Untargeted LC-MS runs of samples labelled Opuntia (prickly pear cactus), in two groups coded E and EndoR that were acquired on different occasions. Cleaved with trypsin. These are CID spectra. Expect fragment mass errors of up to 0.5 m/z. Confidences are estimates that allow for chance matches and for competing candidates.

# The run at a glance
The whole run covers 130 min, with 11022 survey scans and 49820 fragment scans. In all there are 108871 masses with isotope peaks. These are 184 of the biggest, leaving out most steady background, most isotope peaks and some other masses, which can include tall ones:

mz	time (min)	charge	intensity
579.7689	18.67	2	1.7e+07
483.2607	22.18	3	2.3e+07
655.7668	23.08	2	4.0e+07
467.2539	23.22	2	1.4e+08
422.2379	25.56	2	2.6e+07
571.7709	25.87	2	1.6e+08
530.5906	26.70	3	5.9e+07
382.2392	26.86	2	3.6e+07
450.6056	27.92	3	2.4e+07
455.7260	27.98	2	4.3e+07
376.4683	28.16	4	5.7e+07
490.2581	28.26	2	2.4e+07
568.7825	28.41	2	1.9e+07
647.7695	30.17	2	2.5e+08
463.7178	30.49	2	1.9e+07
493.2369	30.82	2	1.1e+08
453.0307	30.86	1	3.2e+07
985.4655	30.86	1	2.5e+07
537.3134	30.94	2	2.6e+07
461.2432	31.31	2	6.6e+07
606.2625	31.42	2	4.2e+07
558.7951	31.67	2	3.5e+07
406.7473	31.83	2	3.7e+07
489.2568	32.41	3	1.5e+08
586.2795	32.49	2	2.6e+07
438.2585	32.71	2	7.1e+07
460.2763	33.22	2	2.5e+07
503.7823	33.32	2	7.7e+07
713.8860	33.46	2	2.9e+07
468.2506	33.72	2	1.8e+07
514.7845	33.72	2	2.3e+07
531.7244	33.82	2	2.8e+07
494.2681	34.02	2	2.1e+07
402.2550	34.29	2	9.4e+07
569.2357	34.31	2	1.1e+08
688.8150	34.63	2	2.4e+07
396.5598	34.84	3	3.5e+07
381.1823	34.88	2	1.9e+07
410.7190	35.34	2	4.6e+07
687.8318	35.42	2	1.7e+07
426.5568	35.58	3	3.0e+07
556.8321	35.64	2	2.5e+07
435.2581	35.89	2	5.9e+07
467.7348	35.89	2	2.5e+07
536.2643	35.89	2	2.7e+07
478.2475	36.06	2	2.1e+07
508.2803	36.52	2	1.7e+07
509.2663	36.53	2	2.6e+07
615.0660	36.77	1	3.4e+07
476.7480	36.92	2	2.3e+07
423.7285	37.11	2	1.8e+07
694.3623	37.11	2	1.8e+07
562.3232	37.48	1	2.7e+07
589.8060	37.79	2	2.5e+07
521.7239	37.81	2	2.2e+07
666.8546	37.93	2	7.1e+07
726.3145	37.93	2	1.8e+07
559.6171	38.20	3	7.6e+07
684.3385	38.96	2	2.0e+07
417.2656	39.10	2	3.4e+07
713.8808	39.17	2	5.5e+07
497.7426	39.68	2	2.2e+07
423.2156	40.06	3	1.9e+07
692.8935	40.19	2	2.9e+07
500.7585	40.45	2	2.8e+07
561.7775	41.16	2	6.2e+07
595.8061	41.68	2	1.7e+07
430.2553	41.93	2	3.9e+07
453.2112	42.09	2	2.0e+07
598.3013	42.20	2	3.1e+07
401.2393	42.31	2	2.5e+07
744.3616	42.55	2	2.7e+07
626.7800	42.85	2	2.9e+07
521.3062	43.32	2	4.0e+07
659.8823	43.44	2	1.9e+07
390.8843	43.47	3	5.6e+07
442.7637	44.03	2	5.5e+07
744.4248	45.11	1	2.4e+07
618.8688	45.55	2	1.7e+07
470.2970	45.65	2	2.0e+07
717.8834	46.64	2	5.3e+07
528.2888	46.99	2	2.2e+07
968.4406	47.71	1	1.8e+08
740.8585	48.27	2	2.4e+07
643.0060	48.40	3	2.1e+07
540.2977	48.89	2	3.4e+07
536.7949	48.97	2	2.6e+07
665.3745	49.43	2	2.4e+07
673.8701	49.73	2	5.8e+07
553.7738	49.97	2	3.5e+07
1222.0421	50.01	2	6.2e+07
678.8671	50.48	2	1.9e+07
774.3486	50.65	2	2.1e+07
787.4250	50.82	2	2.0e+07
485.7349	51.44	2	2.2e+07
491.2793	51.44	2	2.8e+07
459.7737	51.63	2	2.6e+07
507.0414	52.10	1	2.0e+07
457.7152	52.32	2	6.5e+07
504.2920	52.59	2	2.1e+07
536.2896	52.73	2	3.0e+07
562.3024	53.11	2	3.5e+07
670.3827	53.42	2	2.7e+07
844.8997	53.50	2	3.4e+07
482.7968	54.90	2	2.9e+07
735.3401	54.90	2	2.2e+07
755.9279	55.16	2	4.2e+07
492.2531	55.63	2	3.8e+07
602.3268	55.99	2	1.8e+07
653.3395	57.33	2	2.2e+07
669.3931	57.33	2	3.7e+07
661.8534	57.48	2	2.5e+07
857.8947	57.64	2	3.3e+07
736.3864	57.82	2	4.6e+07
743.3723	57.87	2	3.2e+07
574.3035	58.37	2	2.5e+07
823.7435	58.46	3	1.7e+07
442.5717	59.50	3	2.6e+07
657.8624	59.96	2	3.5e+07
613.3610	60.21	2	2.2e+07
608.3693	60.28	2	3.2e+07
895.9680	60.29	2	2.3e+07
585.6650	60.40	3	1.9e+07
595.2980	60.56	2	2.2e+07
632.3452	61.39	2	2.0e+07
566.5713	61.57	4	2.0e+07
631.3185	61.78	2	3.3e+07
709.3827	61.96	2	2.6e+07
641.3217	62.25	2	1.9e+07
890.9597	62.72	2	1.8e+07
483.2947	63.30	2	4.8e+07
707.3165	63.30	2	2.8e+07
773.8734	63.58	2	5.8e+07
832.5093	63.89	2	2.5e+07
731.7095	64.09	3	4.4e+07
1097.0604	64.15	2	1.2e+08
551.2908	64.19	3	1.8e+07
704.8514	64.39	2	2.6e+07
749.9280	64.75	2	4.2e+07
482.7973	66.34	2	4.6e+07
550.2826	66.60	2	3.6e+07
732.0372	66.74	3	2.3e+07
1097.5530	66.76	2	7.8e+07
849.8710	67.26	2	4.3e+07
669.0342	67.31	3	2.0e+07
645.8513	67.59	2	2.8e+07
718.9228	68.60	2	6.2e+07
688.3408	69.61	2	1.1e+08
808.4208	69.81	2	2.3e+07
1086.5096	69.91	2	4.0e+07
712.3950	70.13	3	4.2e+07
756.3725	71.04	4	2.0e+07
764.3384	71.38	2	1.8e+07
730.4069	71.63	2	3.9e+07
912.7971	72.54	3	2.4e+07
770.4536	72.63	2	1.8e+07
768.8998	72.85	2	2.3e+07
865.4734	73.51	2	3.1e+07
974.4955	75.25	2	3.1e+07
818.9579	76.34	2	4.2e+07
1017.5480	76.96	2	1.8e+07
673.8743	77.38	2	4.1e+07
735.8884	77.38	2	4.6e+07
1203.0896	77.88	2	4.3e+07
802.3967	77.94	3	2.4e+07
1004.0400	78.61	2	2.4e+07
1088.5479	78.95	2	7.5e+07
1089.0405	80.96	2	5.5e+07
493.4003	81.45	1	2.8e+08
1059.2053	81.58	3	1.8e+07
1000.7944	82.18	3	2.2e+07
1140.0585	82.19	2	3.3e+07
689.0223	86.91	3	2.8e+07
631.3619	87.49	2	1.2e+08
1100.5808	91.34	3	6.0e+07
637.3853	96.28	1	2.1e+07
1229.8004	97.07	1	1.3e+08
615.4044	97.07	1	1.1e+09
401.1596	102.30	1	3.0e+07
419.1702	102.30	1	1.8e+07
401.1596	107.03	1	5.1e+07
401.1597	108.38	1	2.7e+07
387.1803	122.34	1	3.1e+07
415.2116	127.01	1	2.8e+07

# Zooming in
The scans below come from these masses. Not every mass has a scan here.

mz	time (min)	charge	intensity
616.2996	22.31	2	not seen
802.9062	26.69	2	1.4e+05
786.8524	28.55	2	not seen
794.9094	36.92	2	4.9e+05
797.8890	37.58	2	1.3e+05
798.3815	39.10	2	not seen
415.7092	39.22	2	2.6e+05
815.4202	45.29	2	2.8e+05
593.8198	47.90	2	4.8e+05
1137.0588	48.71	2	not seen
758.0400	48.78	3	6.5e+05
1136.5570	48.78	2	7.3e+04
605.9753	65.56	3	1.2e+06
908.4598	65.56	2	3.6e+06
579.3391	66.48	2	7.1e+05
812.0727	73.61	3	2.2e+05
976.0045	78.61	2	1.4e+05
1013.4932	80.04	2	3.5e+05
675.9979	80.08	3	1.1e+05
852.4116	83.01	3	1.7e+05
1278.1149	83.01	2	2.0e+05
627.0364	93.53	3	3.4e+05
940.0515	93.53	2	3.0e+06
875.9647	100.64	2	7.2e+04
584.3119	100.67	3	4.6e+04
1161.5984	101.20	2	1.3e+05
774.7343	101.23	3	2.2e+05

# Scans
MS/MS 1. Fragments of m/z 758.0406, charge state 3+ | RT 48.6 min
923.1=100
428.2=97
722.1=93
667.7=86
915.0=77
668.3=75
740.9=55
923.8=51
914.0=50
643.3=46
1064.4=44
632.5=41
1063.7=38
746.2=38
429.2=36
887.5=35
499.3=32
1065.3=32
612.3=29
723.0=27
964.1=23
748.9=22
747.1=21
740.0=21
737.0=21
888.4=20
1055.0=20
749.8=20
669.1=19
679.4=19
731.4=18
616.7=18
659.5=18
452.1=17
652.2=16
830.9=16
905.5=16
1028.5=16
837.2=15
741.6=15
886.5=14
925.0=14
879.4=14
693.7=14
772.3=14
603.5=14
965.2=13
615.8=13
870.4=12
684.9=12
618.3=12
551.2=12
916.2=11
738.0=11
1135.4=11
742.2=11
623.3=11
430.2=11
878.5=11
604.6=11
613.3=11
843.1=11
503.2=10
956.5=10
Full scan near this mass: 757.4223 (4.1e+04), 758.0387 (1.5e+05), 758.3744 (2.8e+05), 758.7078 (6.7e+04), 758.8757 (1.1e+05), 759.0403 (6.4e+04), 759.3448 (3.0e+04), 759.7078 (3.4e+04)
Matches:
  SDLHIVSNASC[Carbamidomethyl]TTNC[Carbamidomethyl]LAPLAK | probable
Interpreted peaks: y4 = 428.2, y4 iso1 = 429.2, y5 = 499.3, y6 = 612.3, y6 iso1 = 613.3, b12 2+ = 643.3, y12 2+ = 668.3, b13 2+ = 693.7, y7 = 772.3, b15 2+ = 830.9, b16-H2O 2+ = 878.5, y8 = 886.5, b16 2+ = 887.5, b17-H2O 2+ = 914.0, b17 2+ = 923.1, b20 2+ = 1063.7

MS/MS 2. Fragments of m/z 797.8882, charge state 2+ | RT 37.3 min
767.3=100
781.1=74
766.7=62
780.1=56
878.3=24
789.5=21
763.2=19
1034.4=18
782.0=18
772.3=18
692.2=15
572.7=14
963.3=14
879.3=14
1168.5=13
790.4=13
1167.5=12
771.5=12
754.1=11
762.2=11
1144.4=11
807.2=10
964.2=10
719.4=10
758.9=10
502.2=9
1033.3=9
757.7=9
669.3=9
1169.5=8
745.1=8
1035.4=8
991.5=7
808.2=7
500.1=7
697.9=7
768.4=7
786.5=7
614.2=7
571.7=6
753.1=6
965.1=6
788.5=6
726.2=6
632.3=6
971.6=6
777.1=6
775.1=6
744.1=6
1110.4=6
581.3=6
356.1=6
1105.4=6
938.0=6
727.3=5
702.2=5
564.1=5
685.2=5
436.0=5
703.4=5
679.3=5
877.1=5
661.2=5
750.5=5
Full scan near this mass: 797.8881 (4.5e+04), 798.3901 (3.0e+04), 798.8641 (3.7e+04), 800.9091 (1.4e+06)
Matches:
  GTVAVGFSTNDNGEVK | probable
Interpreted peaks: b7-H2O = 614.2, b7 = 632.3, y6 = 661.2, y13 2+ = 669.3, b8 = 719.4, y7 = 775.1, y9 = 963.3, y9 iso1 = 964.2, y10 = 1110.4, y11 = 1167.5

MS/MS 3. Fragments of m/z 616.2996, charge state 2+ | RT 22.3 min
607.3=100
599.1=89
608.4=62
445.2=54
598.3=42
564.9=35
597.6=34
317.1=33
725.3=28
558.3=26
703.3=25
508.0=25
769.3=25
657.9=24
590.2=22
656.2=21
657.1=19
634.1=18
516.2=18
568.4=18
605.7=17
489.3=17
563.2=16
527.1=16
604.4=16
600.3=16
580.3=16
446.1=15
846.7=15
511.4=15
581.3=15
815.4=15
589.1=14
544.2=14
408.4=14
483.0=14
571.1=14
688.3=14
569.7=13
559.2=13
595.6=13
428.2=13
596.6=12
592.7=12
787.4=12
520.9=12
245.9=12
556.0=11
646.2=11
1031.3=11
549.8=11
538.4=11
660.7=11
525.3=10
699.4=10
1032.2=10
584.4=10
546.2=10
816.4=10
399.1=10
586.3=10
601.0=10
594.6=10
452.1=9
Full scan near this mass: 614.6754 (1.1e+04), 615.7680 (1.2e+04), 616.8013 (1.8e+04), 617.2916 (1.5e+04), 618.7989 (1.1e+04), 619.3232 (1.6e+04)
Matches:
  EASEQEIQAAR | secure
Interpreted peaks: y2 = 245.9, y3 = 317.1, b4-H2O = 399.1, y7 2+ = 408.4, y4-NH3 = 428.2, y4 = 445.2, y4 iso1 = 446.1, b5-H2O = 527.1, y5 = 558.3, y5 iso1 = 559.2, prec-H2O 2+ = 607.3, b6-H2O = 656.2, b7-H2O = 769.3, b7 = 787.4, y7 = 815.4, y7 iso1 = 816.4, y9 = 1031.3

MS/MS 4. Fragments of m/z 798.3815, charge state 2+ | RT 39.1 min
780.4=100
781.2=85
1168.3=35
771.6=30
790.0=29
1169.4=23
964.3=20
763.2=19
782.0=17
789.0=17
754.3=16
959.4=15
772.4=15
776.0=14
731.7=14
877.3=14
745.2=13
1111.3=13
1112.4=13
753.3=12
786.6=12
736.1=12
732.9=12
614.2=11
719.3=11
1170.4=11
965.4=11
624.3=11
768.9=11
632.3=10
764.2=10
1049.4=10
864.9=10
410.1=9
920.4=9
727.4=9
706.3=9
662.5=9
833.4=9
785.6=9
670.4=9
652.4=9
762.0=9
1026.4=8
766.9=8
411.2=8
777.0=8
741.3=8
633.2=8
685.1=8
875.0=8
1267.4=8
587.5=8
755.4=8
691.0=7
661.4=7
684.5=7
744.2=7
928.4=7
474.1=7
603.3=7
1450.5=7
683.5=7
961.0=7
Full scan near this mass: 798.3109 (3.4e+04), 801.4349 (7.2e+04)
Matches:
  GTVAVGFSTNDN[Deamidated]GEVK | probable
  GTVAVGFSTN[Deamidated]DNGEVK | outside chance
The site of the modification is ambiguous.
Interpreted peaks, assuming the first: b5-H2O = 410.1, b7-H2O = 614.2, b7 = 632.3, b8 or y14 2+ = 719.3, y7 = 776.0, y7 iso1 = 777.0, y8 = 877.3, y9 = 964.3, y9 iso1 = 965.4, b11 = 1049.4, y10 = 1111.3, y11 = 1168.3, y11 iso1 = 1169.4, y12 = 1267.4

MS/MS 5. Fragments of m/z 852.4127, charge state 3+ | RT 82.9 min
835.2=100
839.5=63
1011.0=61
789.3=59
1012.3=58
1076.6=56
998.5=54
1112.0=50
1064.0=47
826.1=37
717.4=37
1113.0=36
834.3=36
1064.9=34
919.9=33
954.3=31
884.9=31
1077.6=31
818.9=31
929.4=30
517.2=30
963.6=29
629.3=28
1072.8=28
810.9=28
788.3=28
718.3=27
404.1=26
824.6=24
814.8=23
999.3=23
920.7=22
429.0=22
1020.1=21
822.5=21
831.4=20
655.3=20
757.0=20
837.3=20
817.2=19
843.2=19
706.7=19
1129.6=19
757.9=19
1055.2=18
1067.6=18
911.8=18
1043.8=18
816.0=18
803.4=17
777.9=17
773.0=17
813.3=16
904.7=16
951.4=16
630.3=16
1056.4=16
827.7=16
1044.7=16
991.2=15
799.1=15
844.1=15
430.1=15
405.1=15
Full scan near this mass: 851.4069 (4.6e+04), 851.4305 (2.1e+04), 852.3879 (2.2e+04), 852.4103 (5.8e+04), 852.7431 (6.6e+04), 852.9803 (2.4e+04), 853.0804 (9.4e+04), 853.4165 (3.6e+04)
Matches:
  DTLVMGADNYQTESEIASLLAEGK | probable
Interpreted peaks: y4 = 404.1, b4 = 429.0, y5 = 517.2, b12 2+ = 655.3, y7 = 717.4, y8 = 788.3, b8 = 803.4, b15-H2O 2+ = 818.9, b16 2+ = 884.9, b17 2+ = 919.9, b18 2+ = 963.6, y19 2+ = 998.5, b19-H2O 2+ = 1011.0, b19 2+ = 1020.1, y20 2+ = 1064.0, b20 2+ = 1076.6, b21 2+ = 1112.0

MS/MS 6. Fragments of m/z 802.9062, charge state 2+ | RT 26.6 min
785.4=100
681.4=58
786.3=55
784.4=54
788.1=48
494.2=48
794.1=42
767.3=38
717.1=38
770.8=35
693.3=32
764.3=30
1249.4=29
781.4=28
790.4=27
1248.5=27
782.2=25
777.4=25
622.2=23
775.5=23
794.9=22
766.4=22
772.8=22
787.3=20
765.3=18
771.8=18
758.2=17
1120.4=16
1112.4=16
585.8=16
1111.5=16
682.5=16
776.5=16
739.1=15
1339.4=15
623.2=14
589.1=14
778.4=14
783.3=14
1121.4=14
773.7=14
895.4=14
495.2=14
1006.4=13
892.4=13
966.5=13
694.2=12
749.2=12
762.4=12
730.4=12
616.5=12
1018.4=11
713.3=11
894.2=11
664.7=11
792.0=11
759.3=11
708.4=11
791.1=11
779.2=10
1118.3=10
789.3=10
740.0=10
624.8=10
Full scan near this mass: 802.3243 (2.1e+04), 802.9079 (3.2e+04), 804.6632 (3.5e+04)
Matches:
  ATAIGANNQAAQSM[Oxidation]LK | secure
Interpreted peaks: y4 = 494.2, y4 iso1 = 495.2, y5 = 622.2, y12 2+ = 624.8, y13 2+ = 681.4, y6 = 693.3, y6 iso1 = 694.2, b8 = 713.3, y14 2+ = 717.1, y7 = 764.3, y7 iso1 = 765.3, y15 2+ = 767.3, prec-H2O 2+ = 794.1, y8 = 892.4, b10-NH3 = 895.4, b11-NH3 = 966.5, y9 = 1006.4, b12 = 1111.5, y10 = 1120.4, y10 iso1 = 1121.4, y12 = 1248.5

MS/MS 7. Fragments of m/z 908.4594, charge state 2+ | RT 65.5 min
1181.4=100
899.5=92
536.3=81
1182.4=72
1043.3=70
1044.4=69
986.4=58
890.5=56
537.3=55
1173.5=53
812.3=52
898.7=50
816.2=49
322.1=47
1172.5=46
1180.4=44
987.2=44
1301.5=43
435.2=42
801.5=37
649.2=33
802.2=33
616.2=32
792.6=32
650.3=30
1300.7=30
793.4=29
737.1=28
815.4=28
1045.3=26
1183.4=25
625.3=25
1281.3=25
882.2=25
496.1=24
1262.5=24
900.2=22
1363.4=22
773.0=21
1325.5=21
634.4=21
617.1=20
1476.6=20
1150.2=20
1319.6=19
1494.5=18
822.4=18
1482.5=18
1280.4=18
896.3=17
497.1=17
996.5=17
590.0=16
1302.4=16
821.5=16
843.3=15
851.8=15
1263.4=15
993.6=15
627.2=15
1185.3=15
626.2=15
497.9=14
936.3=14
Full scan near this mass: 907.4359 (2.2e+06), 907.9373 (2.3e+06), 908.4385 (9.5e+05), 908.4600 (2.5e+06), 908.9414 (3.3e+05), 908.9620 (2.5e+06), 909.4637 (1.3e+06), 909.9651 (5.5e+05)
Matches:
  ITTAEQEGSSYLTLFR | secure
Interpreted peaks: y2 = 322.1, y3 = 435.2, y4 = 536.3, a6 = 616.2, b6-NH3 = 627.2, y5 = 649.2, b7 = 773.0, y14 2+ = 801.5, y6 = 812.3, y15 2+ = 851.8, y8 = 986.4, y8 iso1 = 987.2, y9 = 1043.3, y10 = 1172.5, b12-H2O = 1262.5, b12-H2O iso1 = 1263.4, b12 = 1280.4, y11 = 1300.7, b13-H2O = 1363.4, b14-H2O = 1476.6, y13-H2O = 1482.5, b14 = 1494.5

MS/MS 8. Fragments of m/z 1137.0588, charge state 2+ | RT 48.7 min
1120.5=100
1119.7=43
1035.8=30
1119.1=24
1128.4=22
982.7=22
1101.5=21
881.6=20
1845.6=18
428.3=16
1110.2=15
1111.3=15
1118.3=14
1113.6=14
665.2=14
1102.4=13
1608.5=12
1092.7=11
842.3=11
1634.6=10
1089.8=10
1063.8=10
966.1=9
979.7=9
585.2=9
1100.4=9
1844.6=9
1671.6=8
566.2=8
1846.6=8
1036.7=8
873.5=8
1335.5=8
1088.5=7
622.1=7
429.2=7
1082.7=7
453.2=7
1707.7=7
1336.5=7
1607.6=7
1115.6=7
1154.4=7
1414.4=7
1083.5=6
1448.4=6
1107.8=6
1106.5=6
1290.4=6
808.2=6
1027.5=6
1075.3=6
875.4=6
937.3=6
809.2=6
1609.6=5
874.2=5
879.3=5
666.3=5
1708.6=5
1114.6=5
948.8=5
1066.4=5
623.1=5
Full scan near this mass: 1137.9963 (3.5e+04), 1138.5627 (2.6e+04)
Matches:
  SDLHIVSNASC[Carbamidomethyl]TTNC[Carbamidomethyl]LAPLAK via the M+1 peak | secure
Interpreted peaks: y4 = 428.3, b4 = 453.2, b5 = 566.2, b6 = 665.2, b6 iso1 = 666.3, b9 = 937.3, y19 2+ = 1035.8, b20 2+ = 1063.8, y10 = 1088.5, prec-NH3 2+ = 1128.4, y12 = 1335.5, y12 iso1 = 1336.5, y15 = 1607.6, b17 = 1844.6

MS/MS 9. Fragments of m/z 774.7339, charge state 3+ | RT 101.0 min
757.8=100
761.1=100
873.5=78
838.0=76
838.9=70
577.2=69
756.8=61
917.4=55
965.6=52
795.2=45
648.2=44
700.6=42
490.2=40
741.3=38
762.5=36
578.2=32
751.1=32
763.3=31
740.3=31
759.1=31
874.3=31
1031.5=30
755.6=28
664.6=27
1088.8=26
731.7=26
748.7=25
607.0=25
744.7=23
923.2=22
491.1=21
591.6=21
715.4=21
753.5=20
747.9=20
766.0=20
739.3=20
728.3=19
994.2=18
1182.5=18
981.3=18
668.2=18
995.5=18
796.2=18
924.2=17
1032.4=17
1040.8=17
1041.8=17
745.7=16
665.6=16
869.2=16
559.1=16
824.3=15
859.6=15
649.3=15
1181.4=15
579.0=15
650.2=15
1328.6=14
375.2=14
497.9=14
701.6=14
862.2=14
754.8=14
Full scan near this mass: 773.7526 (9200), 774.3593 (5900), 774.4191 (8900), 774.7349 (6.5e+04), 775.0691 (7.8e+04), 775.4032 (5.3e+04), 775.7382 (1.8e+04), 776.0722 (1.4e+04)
Matches:
  LELAQLAELEAFAQFASDLDK | secure
Interpreted peaks: y3 = 375.2, y4 = 490.2, y9 2+ = 497.9, y5 = 577.2, y5 iso1 = 578.2, b11 2+ = 591.6, y11 2+ = 607.0, y6 = 648.2, y6 iso1 = 649.3, b6 = 668.2, b13 2+ = 700.6, y13 2+ = 728.3, b7 = 739.3, y7 = 795.2, y7 iso1 = 796.2, b15 2+ = 838.0, b16 2+ = 873.5, b17 2+ = 917.4, y8 = 923.2, b18-H2O 2+ = 965.6, b9 = 981.3, y9 = 994.2, b19 2+ or y19-H2O 2+ = 1031.5, y19 2+ = 1040.8, b20 2+ = 1088.8, b11 = 1181.4, b12 = 1328.6

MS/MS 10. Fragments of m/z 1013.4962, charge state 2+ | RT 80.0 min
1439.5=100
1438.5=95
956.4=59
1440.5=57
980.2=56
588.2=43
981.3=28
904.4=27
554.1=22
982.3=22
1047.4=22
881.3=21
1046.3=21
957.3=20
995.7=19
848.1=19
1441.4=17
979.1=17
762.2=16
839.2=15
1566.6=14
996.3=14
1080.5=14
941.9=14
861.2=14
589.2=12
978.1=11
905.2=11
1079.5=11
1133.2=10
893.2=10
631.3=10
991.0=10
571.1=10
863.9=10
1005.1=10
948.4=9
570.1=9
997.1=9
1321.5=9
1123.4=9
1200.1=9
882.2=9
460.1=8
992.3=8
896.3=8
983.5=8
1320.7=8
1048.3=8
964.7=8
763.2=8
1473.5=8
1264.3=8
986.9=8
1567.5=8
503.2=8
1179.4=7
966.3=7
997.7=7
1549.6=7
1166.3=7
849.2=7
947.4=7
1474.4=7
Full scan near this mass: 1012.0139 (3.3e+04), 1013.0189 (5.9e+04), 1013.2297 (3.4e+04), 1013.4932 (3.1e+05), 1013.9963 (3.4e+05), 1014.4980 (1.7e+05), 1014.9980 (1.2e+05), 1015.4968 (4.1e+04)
Matches:
  AFLQQPDFVSMMQDIQK | secure
Interpreted peaks: b4 = 460.1, y4 = 503.2, b5-H2O = 570.1, b5-NH3 = 571.1, b5 = 588.2, b5 iso1 = 589.2, y5 = 631.3, y6 = 762.2, y6 iso1 = 763.2, y7 = 893.2, y15 2+ = 904.4, b8 = 947.4, y16 2+ = 978.1, y8 = 980.2, y8 iso1 = 981.3, b9 = 1046.3, y9 = 1079.5, b10 = 1133.2, b11 = 1264.3, y12 = 1438.5, y12 iso1 = 1439.5, y13-NH3 = 1549.6, y13 = 1566.6, y13 iso1 = 1567.5

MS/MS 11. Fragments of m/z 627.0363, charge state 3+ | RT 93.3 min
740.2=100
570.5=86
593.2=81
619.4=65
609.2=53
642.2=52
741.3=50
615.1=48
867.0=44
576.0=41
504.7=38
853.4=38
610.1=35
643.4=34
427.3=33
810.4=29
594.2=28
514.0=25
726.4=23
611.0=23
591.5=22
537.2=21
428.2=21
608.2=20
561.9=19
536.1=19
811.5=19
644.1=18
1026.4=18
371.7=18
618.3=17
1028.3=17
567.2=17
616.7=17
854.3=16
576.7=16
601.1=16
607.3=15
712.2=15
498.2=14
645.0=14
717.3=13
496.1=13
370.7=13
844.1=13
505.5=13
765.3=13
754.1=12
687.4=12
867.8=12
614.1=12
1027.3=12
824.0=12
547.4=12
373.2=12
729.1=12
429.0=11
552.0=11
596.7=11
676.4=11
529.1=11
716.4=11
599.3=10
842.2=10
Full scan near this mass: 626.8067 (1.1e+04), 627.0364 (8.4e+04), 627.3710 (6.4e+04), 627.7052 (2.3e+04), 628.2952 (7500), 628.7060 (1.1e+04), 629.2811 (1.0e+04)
Matches:
  ITNVTLSPSIIFGYLLK | secure
Interpreted peaks: y6 2+ = 370.7, y3 = 373.2, y7 2+ = 427.3, b10-H2O 2+ = 504.7, b5 = 529.1, y4 = 536.1, b11 2+ = 570.5, y10 2+ = 576.0, y5 = 593.2, y5 iso1 = 594.2, y11 2+ = 619.4, b6 = 642.2, b7-NH3 = 712.2, y13 2+ = 726.4, y6 = 740.2, y6 iso1 = 741.3, b15 2+ = 810.4, y7 = 853.4, y7 iso1 = 854.3, b16 2+ = 867.0, b10 = 1026.4, b10 iso1 = 1027.3

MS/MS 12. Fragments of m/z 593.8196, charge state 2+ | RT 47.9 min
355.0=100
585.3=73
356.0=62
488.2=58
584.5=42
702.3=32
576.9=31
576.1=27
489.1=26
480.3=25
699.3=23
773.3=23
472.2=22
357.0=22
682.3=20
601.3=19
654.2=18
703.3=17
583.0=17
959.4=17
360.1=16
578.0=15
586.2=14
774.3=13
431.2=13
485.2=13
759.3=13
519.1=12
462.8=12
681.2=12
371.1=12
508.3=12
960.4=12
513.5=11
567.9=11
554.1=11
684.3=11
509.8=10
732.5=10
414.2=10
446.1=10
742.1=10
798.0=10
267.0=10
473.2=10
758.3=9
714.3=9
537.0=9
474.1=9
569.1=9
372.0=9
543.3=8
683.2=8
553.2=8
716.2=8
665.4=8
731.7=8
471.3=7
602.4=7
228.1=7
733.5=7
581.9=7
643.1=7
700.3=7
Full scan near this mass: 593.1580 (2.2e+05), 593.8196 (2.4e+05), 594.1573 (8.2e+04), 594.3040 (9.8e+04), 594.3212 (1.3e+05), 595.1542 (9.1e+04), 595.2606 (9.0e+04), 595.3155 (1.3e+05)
Matches:
  LNWATLGAGQR | secure
Interpreted peaks: b2 = 228.1, y3 = 360.1, y4 = 431.2, y9 2+ = 480.3, b4 = 485.2, y5 = 488.2, b5-NH3 = 569.1, prec-H2O 2+ = 584.5, y6 = 601.3, y6 iso1 = 602.4, b6-H2O = 681.2, b6-NH3 = 682.3, b6-NH3 iso1 = 683.2, y7-H2O = 684.3, b6 = 699.3, b6 iso1 = 700.3, y7 = 702.3, y7 iso1 = 703.3, y8 = 773.3, y8 iso1 = 774.3, y9 = 959.4, y9 iso1 = 960.4

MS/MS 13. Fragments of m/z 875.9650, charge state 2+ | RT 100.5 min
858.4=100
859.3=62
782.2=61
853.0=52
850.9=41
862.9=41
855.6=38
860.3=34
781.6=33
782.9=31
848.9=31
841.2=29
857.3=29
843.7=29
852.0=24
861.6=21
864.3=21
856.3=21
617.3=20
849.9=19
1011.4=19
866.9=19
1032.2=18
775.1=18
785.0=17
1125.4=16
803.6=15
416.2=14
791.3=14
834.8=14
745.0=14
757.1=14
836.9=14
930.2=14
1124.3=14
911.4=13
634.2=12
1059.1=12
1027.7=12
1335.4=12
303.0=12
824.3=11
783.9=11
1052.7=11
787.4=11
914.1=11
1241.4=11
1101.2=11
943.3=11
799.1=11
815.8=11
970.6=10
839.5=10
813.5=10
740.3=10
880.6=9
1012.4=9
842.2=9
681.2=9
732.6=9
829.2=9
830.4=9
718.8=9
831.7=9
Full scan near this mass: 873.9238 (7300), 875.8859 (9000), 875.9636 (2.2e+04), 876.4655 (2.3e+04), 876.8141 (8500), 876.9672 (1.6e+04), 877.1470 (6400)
Matches:
  GMPLEVITEFFALGAR | secure
Interpreted peaks: y3 = 303.0, y4 = 416.2, y6-NH3 = 617.3, y6 = 634.2, b7 = 740.3, y7 = 781.6, y14 2+ = 782.2, b8 = 841.2, b8 iso1 = 842.2, prec-H2O 2+ = 866.9, b9 = 970.6, y9 = 1011.4, y9 iso1 = 1012.4, y10 = 1124.3

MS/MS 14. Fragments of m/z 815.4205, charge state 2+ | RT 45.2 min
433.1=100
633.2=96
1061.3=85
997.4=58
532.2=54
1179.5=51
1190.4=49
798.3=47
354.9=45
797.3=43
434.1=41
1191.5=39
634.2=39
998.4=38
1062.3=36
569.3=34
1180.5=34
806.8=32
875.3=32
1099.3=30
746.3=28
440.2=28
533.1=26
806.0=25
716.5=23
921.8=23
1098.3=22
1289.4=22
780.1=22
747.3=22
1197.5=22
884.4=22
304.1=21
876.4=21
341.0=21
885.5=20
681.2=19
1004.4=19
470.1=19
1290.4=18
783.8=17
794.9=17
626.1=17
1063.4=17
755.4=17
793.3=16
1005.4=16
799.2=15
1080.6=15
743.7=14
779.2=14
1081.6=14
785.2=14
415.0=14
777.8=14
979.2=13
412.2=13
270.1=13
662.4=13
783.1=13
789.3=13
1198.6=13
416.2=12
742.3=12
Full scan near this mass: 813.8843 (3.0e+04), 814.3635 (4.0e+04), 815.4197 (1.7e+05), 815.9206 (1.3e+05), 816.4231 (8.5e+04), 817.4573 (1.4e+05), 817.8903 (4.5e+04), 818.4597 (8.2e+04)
Matches:
  VVAAVEGEELTVEER | secure
Interpreted peaks: b3 = 270.1, y2 = 304.1, b4 = 341.0, a5 = 412.2, y3 = 433.1, y3 iso1 = 434.1, b5 = 440.2, y4 = 532.2, b6 = 569.3, b7 = 626.1, y5 = 633.2, y5 iso1 = 634.2, y13 2+ = 716.5, y6 = 746.3, b8 = 755.4, y7 = 875.3, y7 iso1 = 876.4, b9 = 884.4, b10 = 997.4, b10 iso1 = 998.4, y8 = 1004.4, y8 iso1 = 1005.4, y9 = 1061.3, y9 iso1 = 1062.3, b11 = 1098.3, b12-H2O = 1179.5, b12-H2O iso1 = 1180.5, y10 = 1190.4, y10 iso1 = 1191.5, b12 = 1197.5, b12 iso1 = 1198.6, y11 = 1289.4, y11 iso1 = 1290.4

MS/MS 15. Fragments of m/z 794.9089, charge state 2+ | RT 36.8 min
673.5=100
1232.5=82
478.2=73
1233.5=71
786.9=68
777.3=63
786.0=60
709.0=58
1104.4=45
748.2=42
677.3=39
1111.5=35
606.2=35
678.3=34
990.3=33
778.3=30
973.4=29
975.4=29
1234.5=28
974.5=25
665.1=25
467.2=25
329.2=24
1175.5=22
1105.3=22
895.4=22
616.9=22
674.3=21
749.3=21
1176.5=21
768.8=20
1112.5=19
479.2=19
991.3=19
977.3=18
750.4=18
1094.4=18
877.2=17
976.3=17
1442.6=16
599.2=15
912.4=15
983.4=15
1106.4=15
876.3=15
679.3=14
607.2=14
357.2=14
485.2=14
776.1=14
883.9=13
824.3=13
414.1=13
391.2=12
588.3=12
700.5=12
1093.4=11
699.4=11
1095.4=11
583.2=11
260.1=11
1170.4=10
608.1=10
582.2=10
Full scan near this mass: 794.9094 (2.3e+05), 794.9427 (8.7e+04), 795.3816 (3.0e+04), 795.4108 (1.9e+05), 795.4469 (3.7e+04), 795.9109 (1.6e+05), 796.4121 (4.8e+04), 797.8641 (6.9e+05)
Compared with scan 6, the neutral mass is about 15.99 Da lighter. Recurring here: that scan's b12. Shifted by that mass: that scan's y4 to 478.2, y5 to 606.2, y6 to 677.3, y7 to 748.2, y8 to 876.3.
Matches:
  ATAIGANNQAAQSMLK | secure
Interpreted peaks: y2 = 260.1, a4 = 329.2, b4 = 357.2, y3 = 391.2, b5 = 414.1, b6-H2O = 467.2, y4 = 478.2, y4 iso1 = 479.2, b6 = 485.2, b7-NH3 = 582.2, y11 2+ or y5-H2O = 588.3, b7 = 599.2, y5 = 606.2, y5 iso1 = 607.2, y12 2+ = 616.9, y13 2+ = 673.5, y6 = 677.3, y14 2+ = 709.0, y7 = 748.2, y7 iso1 = 749.3, prec-H2O 2+ = 786.0, prec-NH3 2+ = 786.9, b9-NH3 = 824.3, y8 = 876.3, b10-NH3 = 895.4, b10 = 912.4, y9-NH3 = 973.4, b11 = 983.4, y9 = 990.3, y9 iso1 = 991.3, b12-H2O = 1093.4, b12-NH3 = 1094.4, b12-NH3 iso1 = 1095.4, y10 = 1104.4, y10 iso1 = 1105.3, b12 = 1111.5, b12 iso1 = 1112.5, y11 = 1175.5, y11 iso1 = 1176.5, y12 = 1232.5, y12 iso1 = 1233.5, b15 = 1442.6

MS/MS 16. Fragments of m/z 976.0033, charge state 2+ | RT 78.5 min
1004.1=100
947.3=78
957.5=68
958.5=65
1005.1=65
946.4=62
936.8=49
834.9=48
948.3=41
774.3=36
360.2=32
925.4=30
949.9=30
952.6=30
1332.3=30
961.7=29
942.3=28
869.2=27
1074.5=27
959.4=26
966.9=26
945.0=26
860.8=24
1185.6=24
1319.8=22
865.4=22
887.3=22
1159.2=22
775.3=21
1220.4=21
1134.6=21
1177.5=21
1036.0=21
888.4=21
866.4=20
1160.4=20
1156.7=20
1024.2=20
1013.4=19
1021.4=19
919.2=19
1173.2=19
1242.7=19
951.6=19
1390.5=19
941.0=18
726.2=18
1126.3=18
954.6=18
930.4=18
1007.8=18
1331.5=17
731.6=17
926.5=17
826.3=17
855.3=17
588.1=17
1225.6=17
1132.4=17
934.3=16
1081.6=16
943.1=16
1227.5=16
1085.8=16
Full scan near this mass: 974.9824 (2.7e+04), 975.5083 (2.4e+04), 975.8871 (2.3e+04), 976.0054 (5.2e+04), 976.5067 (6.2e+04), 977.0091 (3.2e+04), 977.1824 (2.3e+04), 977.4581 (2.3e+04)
Matches:
  LTYLEGNSWLWEVGGVK | probable
Interpreted peaks: y4 = 360.2, y6 = 588.1, y7 = 774.3, y7 iso1 = 775.3, y15 2+ = 869.2, prec-H2O 2+ = 966.9, b10 = 1177.5, y12 = 1331.5

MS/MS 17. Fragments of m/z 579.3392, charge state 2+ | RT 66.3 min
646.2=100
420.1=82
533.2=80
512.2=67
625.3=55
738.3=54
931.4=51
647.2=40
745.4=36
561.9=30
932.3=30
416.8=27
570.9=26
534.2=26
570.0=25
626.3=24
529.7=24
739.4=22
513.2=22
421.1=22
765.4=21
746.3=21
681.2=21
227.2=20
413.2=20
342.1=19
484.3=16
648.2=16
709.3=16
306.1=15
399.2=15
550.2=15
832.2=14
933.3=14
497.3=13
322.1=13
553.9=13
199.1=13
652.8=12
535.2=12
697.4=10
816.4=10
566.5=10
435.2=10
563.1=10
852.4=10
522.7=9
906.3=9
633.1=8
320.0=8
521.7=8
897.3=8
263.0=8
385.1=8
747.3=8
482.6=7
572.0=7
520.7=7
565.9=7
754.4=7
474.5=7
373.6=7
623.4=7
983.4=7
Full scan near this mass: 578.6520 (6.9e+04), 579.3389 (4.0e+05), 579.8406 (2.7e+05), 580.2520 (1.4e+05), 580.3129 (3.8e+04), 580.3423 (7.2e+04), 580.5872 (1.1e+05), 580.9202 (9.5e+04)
Matches:
  LLDAVLLNMR | secure
Interpreted peaks: a2 = 199.1, b2 = 227.2, y2 = 306.1, b3 = 342.1, a4 = 385.1, b4 = 413.2, y3 = 420.1, y3 iso1 = 421.1, a5 = 484.3, b5 = 512.2, b5 iso1 = 513.2, y9 2+ = 522.7, y4 = 533.2, y4 iso1 = 534.2, b6 = 625.3, b6 iso1 = 626.3, y5 = 646.2, y5 iso1 = 647.2, b7 = 738.3, b7 iso1 = 739.4, y6 = 745.4, y6 iso1 = 746.3, y7 = 816.4, b8 = 852.4, y8 = 931.4, y8 iso1 = 932.3, b9 = 983.4

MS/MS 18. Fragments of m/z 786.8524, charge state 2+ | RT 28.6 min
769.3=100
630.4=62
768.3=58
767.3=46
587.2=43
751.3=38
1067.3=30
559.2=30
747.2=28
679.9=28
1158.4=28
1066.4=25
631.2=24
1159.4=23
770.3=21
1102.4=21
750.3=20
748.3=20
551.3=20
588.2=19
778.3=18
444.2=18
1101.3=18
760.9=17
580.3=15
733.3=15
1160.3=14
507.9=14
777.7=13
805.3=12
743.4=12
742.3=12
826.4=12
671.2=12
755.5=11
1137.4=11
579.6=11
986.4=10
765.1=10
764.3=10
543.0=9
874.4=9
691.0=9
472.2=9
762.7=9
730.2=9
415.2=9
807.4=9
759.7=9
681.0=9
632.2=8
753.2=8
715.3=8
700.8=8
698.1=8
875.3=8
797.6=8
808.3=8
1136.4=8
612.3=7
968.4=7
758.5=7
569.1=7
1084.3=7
Matches:
  VDVTGPEQC[Carbamidomethyl]PEEGR | secure
Interpreted peaks: b4 = 415.2, a5 = 444.2, b5 = 472.2, b6-H2O or y9 2+ = 551.3, y5 = 587.2, y5 iso1 = 588.2, y11 2+ = 630.4, y12 2+ = 679.9, b7 = 698.1, y6-NH3 = 730.2, y6 = 747.2, prec-H2O 2+ = 777.7, b8 = 826.4, b9-H2O = 968.4, b9 = 986.4, b10-NH3 = 1066.4, y9-NH3 = 1084.3, y9 = 1101.3, y10 = 1158.4, y10 iso1 = 1159.4

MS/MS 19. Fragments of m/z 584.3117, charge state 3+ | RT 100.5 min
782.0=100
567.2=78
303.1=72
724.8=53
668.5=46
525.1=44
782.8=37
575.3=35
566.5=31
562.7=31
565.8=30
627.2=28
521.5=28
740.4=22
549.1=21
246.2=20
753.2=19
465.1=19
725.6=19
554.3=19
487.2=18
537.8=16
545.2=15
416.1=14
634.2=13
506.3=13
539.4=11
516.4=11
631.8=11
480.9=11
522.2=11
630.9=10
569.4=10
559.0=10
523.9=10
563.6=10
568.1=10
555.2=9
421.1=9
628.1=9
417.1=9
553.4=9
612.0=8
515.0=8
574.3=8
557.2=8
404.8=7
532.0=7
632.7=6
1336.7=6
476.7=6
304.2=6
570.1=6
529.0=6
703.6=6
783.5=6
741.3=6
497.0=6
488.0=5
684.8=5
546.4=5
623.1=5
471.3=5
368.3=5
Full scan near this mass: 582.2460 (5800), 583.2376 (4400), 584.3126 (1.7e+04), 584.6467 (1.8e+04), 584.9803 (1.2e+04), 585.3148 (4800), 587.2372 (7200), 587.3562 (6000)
Same neutral mass as scan 13, at another charge and at about the same time. Shared peaks include scan 13's b7, y3, y4, y6 and y14 2+.
Matches:
  GMPLEVITEFFALGAR | secure
Interpreted peaks: y2 = 246.2, y3 = 303.1, y4 = 416.1, b8 2+ = 421.1, b9-H2O 2+ = 476.7, y5 = 487.2, y9 2+ = 506.3, b10 2+ = 559.0, y10 2+ = 562.7, b6 = 627.2, b6 iso1 = 628.1, y6 = 634.2, b12 2+ = 668.5, b13 2+ = 724.8, b7 = 740.4, b7 iso1 = 741.3, b14 2+ = 753.2, y14 2+ = 782.0

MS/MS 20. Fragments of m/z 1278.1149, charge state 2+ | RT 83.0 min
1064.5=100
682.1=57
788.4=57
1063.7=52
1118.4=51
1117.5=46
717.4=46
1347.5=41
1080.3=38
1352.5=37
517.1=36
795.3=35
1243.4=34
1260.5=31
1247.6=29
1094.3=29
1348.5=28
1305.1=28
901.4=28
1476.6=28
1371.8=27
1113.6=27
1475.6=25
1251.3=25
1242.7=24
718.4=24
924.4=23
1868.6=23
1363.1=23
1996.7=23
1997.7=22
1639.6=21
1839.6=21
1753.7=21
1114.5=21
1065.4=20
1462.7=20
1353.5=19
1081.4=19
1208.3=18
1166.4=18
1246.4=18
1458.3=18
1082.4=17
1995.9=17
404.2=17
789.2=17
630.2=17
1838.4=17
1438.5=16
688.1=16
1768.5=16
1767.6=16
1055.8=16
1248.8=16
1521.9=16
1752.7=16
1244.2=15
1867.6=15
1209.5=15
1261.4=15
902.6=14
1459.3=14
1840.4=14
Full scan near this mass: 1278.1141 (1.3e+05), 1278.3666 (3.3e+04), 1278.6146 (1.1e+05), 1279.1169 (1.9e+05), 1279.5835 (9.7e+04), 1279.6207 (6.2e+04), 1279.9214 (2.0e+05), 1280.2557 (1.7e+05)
Same neutral mass as scan 5, in a different charge state and at about the same time. The peaks in common include scan 5's y4, y5, y7, y8 and y20 2+.
Matches:
  DTLVMGADNYQTESEIASLLAEGK | secure
Interpreted peaks: y4 = 404.2, y5 = 517.1, y6 = 630.2, b7 = 688.1, y7 = 717.4, y7 iso1 = 718.4, y8 = 788.4, y8 iso1 = 789.2, y9 = 901.4, y20 2+ = 1063.7, b10 = 1080.3, b10 iso1 = 1081.4, y21 2+ = 1113.6, y11 = 1117.5, b11 = 1208.3, b11 iso1 = 1209.5, y12 = 1246.4, y13 = 1347.5, y13 iso1 = 1348.5, b13 = 1438.5, y14 = 1475.6, y14 iso1 = 1476.6, y16 = 1752.7, y16 iso1 = 1753.7, b16 = 1767.6, b16 iso1 = 1768.5, y17 = 1867.6, y19 = 1995.9, y19 iso1 = 1996.7

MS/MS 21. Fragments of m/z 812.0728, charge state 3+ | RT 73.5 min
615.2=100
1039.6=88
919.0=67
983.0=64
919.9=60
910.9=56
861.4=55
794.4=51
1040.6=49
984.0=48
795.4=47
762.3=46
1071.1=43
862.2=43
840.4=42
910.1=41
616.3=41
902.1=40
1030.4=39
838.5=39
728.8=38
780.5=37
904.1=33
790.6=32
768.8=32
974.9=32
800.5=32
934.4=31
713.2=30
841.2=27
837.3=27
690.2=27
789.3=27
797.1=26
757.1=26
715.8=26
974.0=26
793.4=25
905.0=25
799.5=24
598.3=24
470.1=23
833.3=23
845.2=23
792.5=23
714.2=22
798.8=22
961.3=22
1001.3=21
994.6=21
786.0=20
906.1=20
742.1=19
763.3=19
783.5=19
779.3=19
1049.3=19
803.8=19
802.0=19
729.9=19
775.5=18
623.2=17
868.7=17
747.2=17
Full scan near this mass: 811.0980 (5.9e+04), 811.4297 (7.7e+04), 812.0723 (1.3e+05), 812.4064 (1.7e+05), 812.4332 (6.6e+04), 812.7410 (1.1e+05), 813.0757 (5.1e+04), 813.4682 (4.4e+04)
Matches:
  GADILQDPWFNKDTAFPLTER | probable
Interpreted peaks: b5 = 470.1, b6 = 598.3, y5 = 615.2, y5 iso1 = 616.3, b7 = 713.2, y6 = 762.3, y6 iso1 = 763.3, b14-H2O 2+ or b8-H2O = 792.5, b8-NH3 or y20 3+ = 793.4, y7 = 833.3, b15 2+ = 837.3, y14 2+ = 861.4, b16 2+ = 910.9, y15 2+ = 919.0, y8 = 934.4, y16 2+ = 983.0, y17 2+ = 1039.6, y9 = 1049.3

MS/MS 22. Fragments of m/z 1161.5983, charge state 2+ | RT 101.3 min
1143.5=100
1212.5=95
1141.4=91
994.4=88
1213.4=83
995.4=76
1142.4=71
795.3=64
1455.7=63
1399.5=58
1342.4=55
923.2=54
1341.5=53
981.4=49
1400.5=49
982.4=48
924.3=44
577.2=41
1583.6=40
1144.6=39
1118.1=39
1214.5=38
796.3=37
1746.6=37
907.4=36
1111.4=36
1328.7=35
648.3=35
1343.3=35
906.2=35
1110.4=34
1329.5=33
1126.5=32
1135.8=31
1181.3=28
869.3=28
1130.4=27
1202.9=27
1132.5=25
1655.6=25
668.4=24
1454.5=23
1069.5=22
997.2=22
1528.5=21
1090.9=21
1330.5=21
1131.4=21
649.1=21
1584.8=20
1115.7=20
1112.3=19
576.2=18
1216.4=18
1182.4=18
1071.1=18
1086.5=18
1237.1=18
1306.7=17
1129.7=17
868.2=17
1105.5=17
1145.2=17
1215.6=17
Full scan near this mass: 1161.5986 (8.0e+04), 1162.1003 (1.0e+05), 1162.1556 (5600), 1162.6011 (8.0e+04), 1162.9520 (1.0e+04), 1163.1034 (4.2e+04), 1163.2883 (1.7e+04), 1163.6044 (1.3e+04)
Same neutral mass as scan 9, in a different charge state and at about the same time. The peaks in common include that scan's b6, b9, b12, y5, y6, y7, y8 and y9.
Matches:
  LELAQLAELEAFAQFASDLDK | secure
Interpreted peaks: y5 = 577.2, y6 = 648.3, b6 = 668.4, y7 = 795.3, y7 iso1 = 796.3, y8 = 923.2, b9 = 981.4, y9 = 994.4, y20 2+ = 1105.5, b10 = 1110.4, y10 = 1141.4, y10 iso1 = 1142.4, y11 = 1212.5, y11 iso1 = 1213.4, b12 = 1328.7, y12 = 1341.5, y12 iso1 = 1342.4, b13 = 1399.5, b13 iso1 = 1400.5, y13 = 1454.5, y14 = 1583.6

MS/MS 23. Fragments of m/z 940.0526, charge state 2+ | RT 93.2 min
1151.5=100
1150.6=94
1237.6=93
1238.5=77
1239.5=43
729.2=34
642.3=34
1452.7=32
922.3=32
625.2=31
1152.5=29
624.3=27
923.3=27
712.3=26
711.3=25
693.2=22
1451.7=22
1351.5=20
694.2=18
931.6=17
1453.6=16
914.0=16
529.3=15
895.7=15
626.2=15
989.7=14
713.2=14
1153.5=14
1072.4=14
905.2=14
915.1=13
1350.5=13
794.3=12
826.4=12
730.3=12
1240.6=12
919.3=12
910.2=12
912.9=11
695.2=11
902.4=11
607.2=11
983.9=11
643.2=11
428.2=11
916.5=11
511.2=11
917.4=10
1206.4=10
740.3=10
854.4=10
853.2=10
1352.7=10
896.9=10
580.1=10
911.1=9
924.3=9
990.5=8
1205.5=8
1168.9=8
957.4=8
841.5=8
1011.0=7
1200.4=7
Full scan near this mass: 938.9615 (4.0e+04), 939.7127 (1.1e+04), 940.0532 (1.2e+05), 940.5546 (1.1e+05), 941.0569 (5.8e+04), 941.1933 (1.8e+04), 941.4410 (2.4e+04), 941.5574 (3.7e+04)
Same neutral mass as scan 11, at another charge and at about the same time. Recurring here: scan 11's b5, b6 and y6.
Matches:
  ITNVTLSPSIIFGYLLK | probable
Interpreted peaks: b4 = 428.2, b5-H2O = 511.2, b5 = 529.3, b6-H2O = 624.3, b6-NH3 = 625.2, b6-NH3 iso1 = 626.2, b6 = 642.3, b6 iso1 = 643.2, b7-H2O = 711.3, b7-NH3 = 712.3, b7-NH3 iso1 = 713.2, b7 = 729.2, b7 iso1 = 730.3, y6 = 740.3, b8 = 826.4, y10 = 1150.6, y11 = 1237.6, y11 iso1 = 1238.5, y13 = 1451.7

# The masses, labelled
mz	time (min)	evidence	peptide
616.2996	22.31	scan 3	EASEQEIQAAR
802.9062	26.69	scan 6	ATAIGANNQAAQSM[Oxidation]LK
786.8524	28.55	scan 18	VDVTGPEQC[Carbamidomethyl]PEEGR
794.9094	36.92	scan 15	ATAIGANNQAAQSMLK
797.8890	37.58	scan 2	GTVAVGFSTNDNGEVK
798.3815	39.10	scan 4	GTVAVGFSTNDN[Deamidated]GEVK (site uncertain)
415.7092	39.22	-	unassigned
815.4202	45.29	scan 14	VVAAVEGEELTVEER
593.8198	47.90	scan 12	LNWATLGAGQR
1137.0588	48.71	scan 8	SDLHIVSNASC[Carbamidomethyl]TTNC[Carbamidomethyl]LAPLAK via the M+1 peak
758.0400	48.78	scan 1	SDLHIVSNASC[Carbamidomethyl]TTNC[Carbamidomethyl]LAPLAK
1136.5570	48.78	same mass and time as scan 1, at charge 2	SDLHIVSNASC[Carbamidomethyl]TTNC[Carbamidomethyl]LAPLAK
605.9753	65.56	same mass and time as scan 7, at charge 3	ITTAEQEGSSYLTLFR
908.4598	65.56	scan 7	ITTAEQEGSSYLTLFR
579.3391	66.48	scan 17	LLDAVLLNMR
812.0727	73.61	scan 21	GADILQDPWFNKDTAFPLTER
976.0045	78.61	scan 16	LTYLEGNSWLWEVGGVK
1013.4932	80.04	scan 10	AFLQQPDFVSMMQDIQK
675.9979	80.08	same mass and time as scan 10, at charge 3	AFLQQPDFVSMMQDIQK
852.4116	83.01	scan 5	DTLVMGADNYQTESEIASLLAEGK
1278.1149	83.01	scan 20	DTLVMGADNYQTESEIASLLAEGK
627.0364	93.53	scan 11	ITNVTLSPSIIFGYLLK
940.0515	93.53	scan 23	ITNVTLSPSIIFGYLLK
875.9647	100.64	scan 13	GMPLEVITEFFALGAR
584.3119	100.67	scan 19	GMPLEVITEFFALGAR
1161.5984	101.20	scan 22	LELAQLAELEAFAQFASDLDK
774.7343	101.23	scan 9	LELAQLAELEAFAQFASDLDK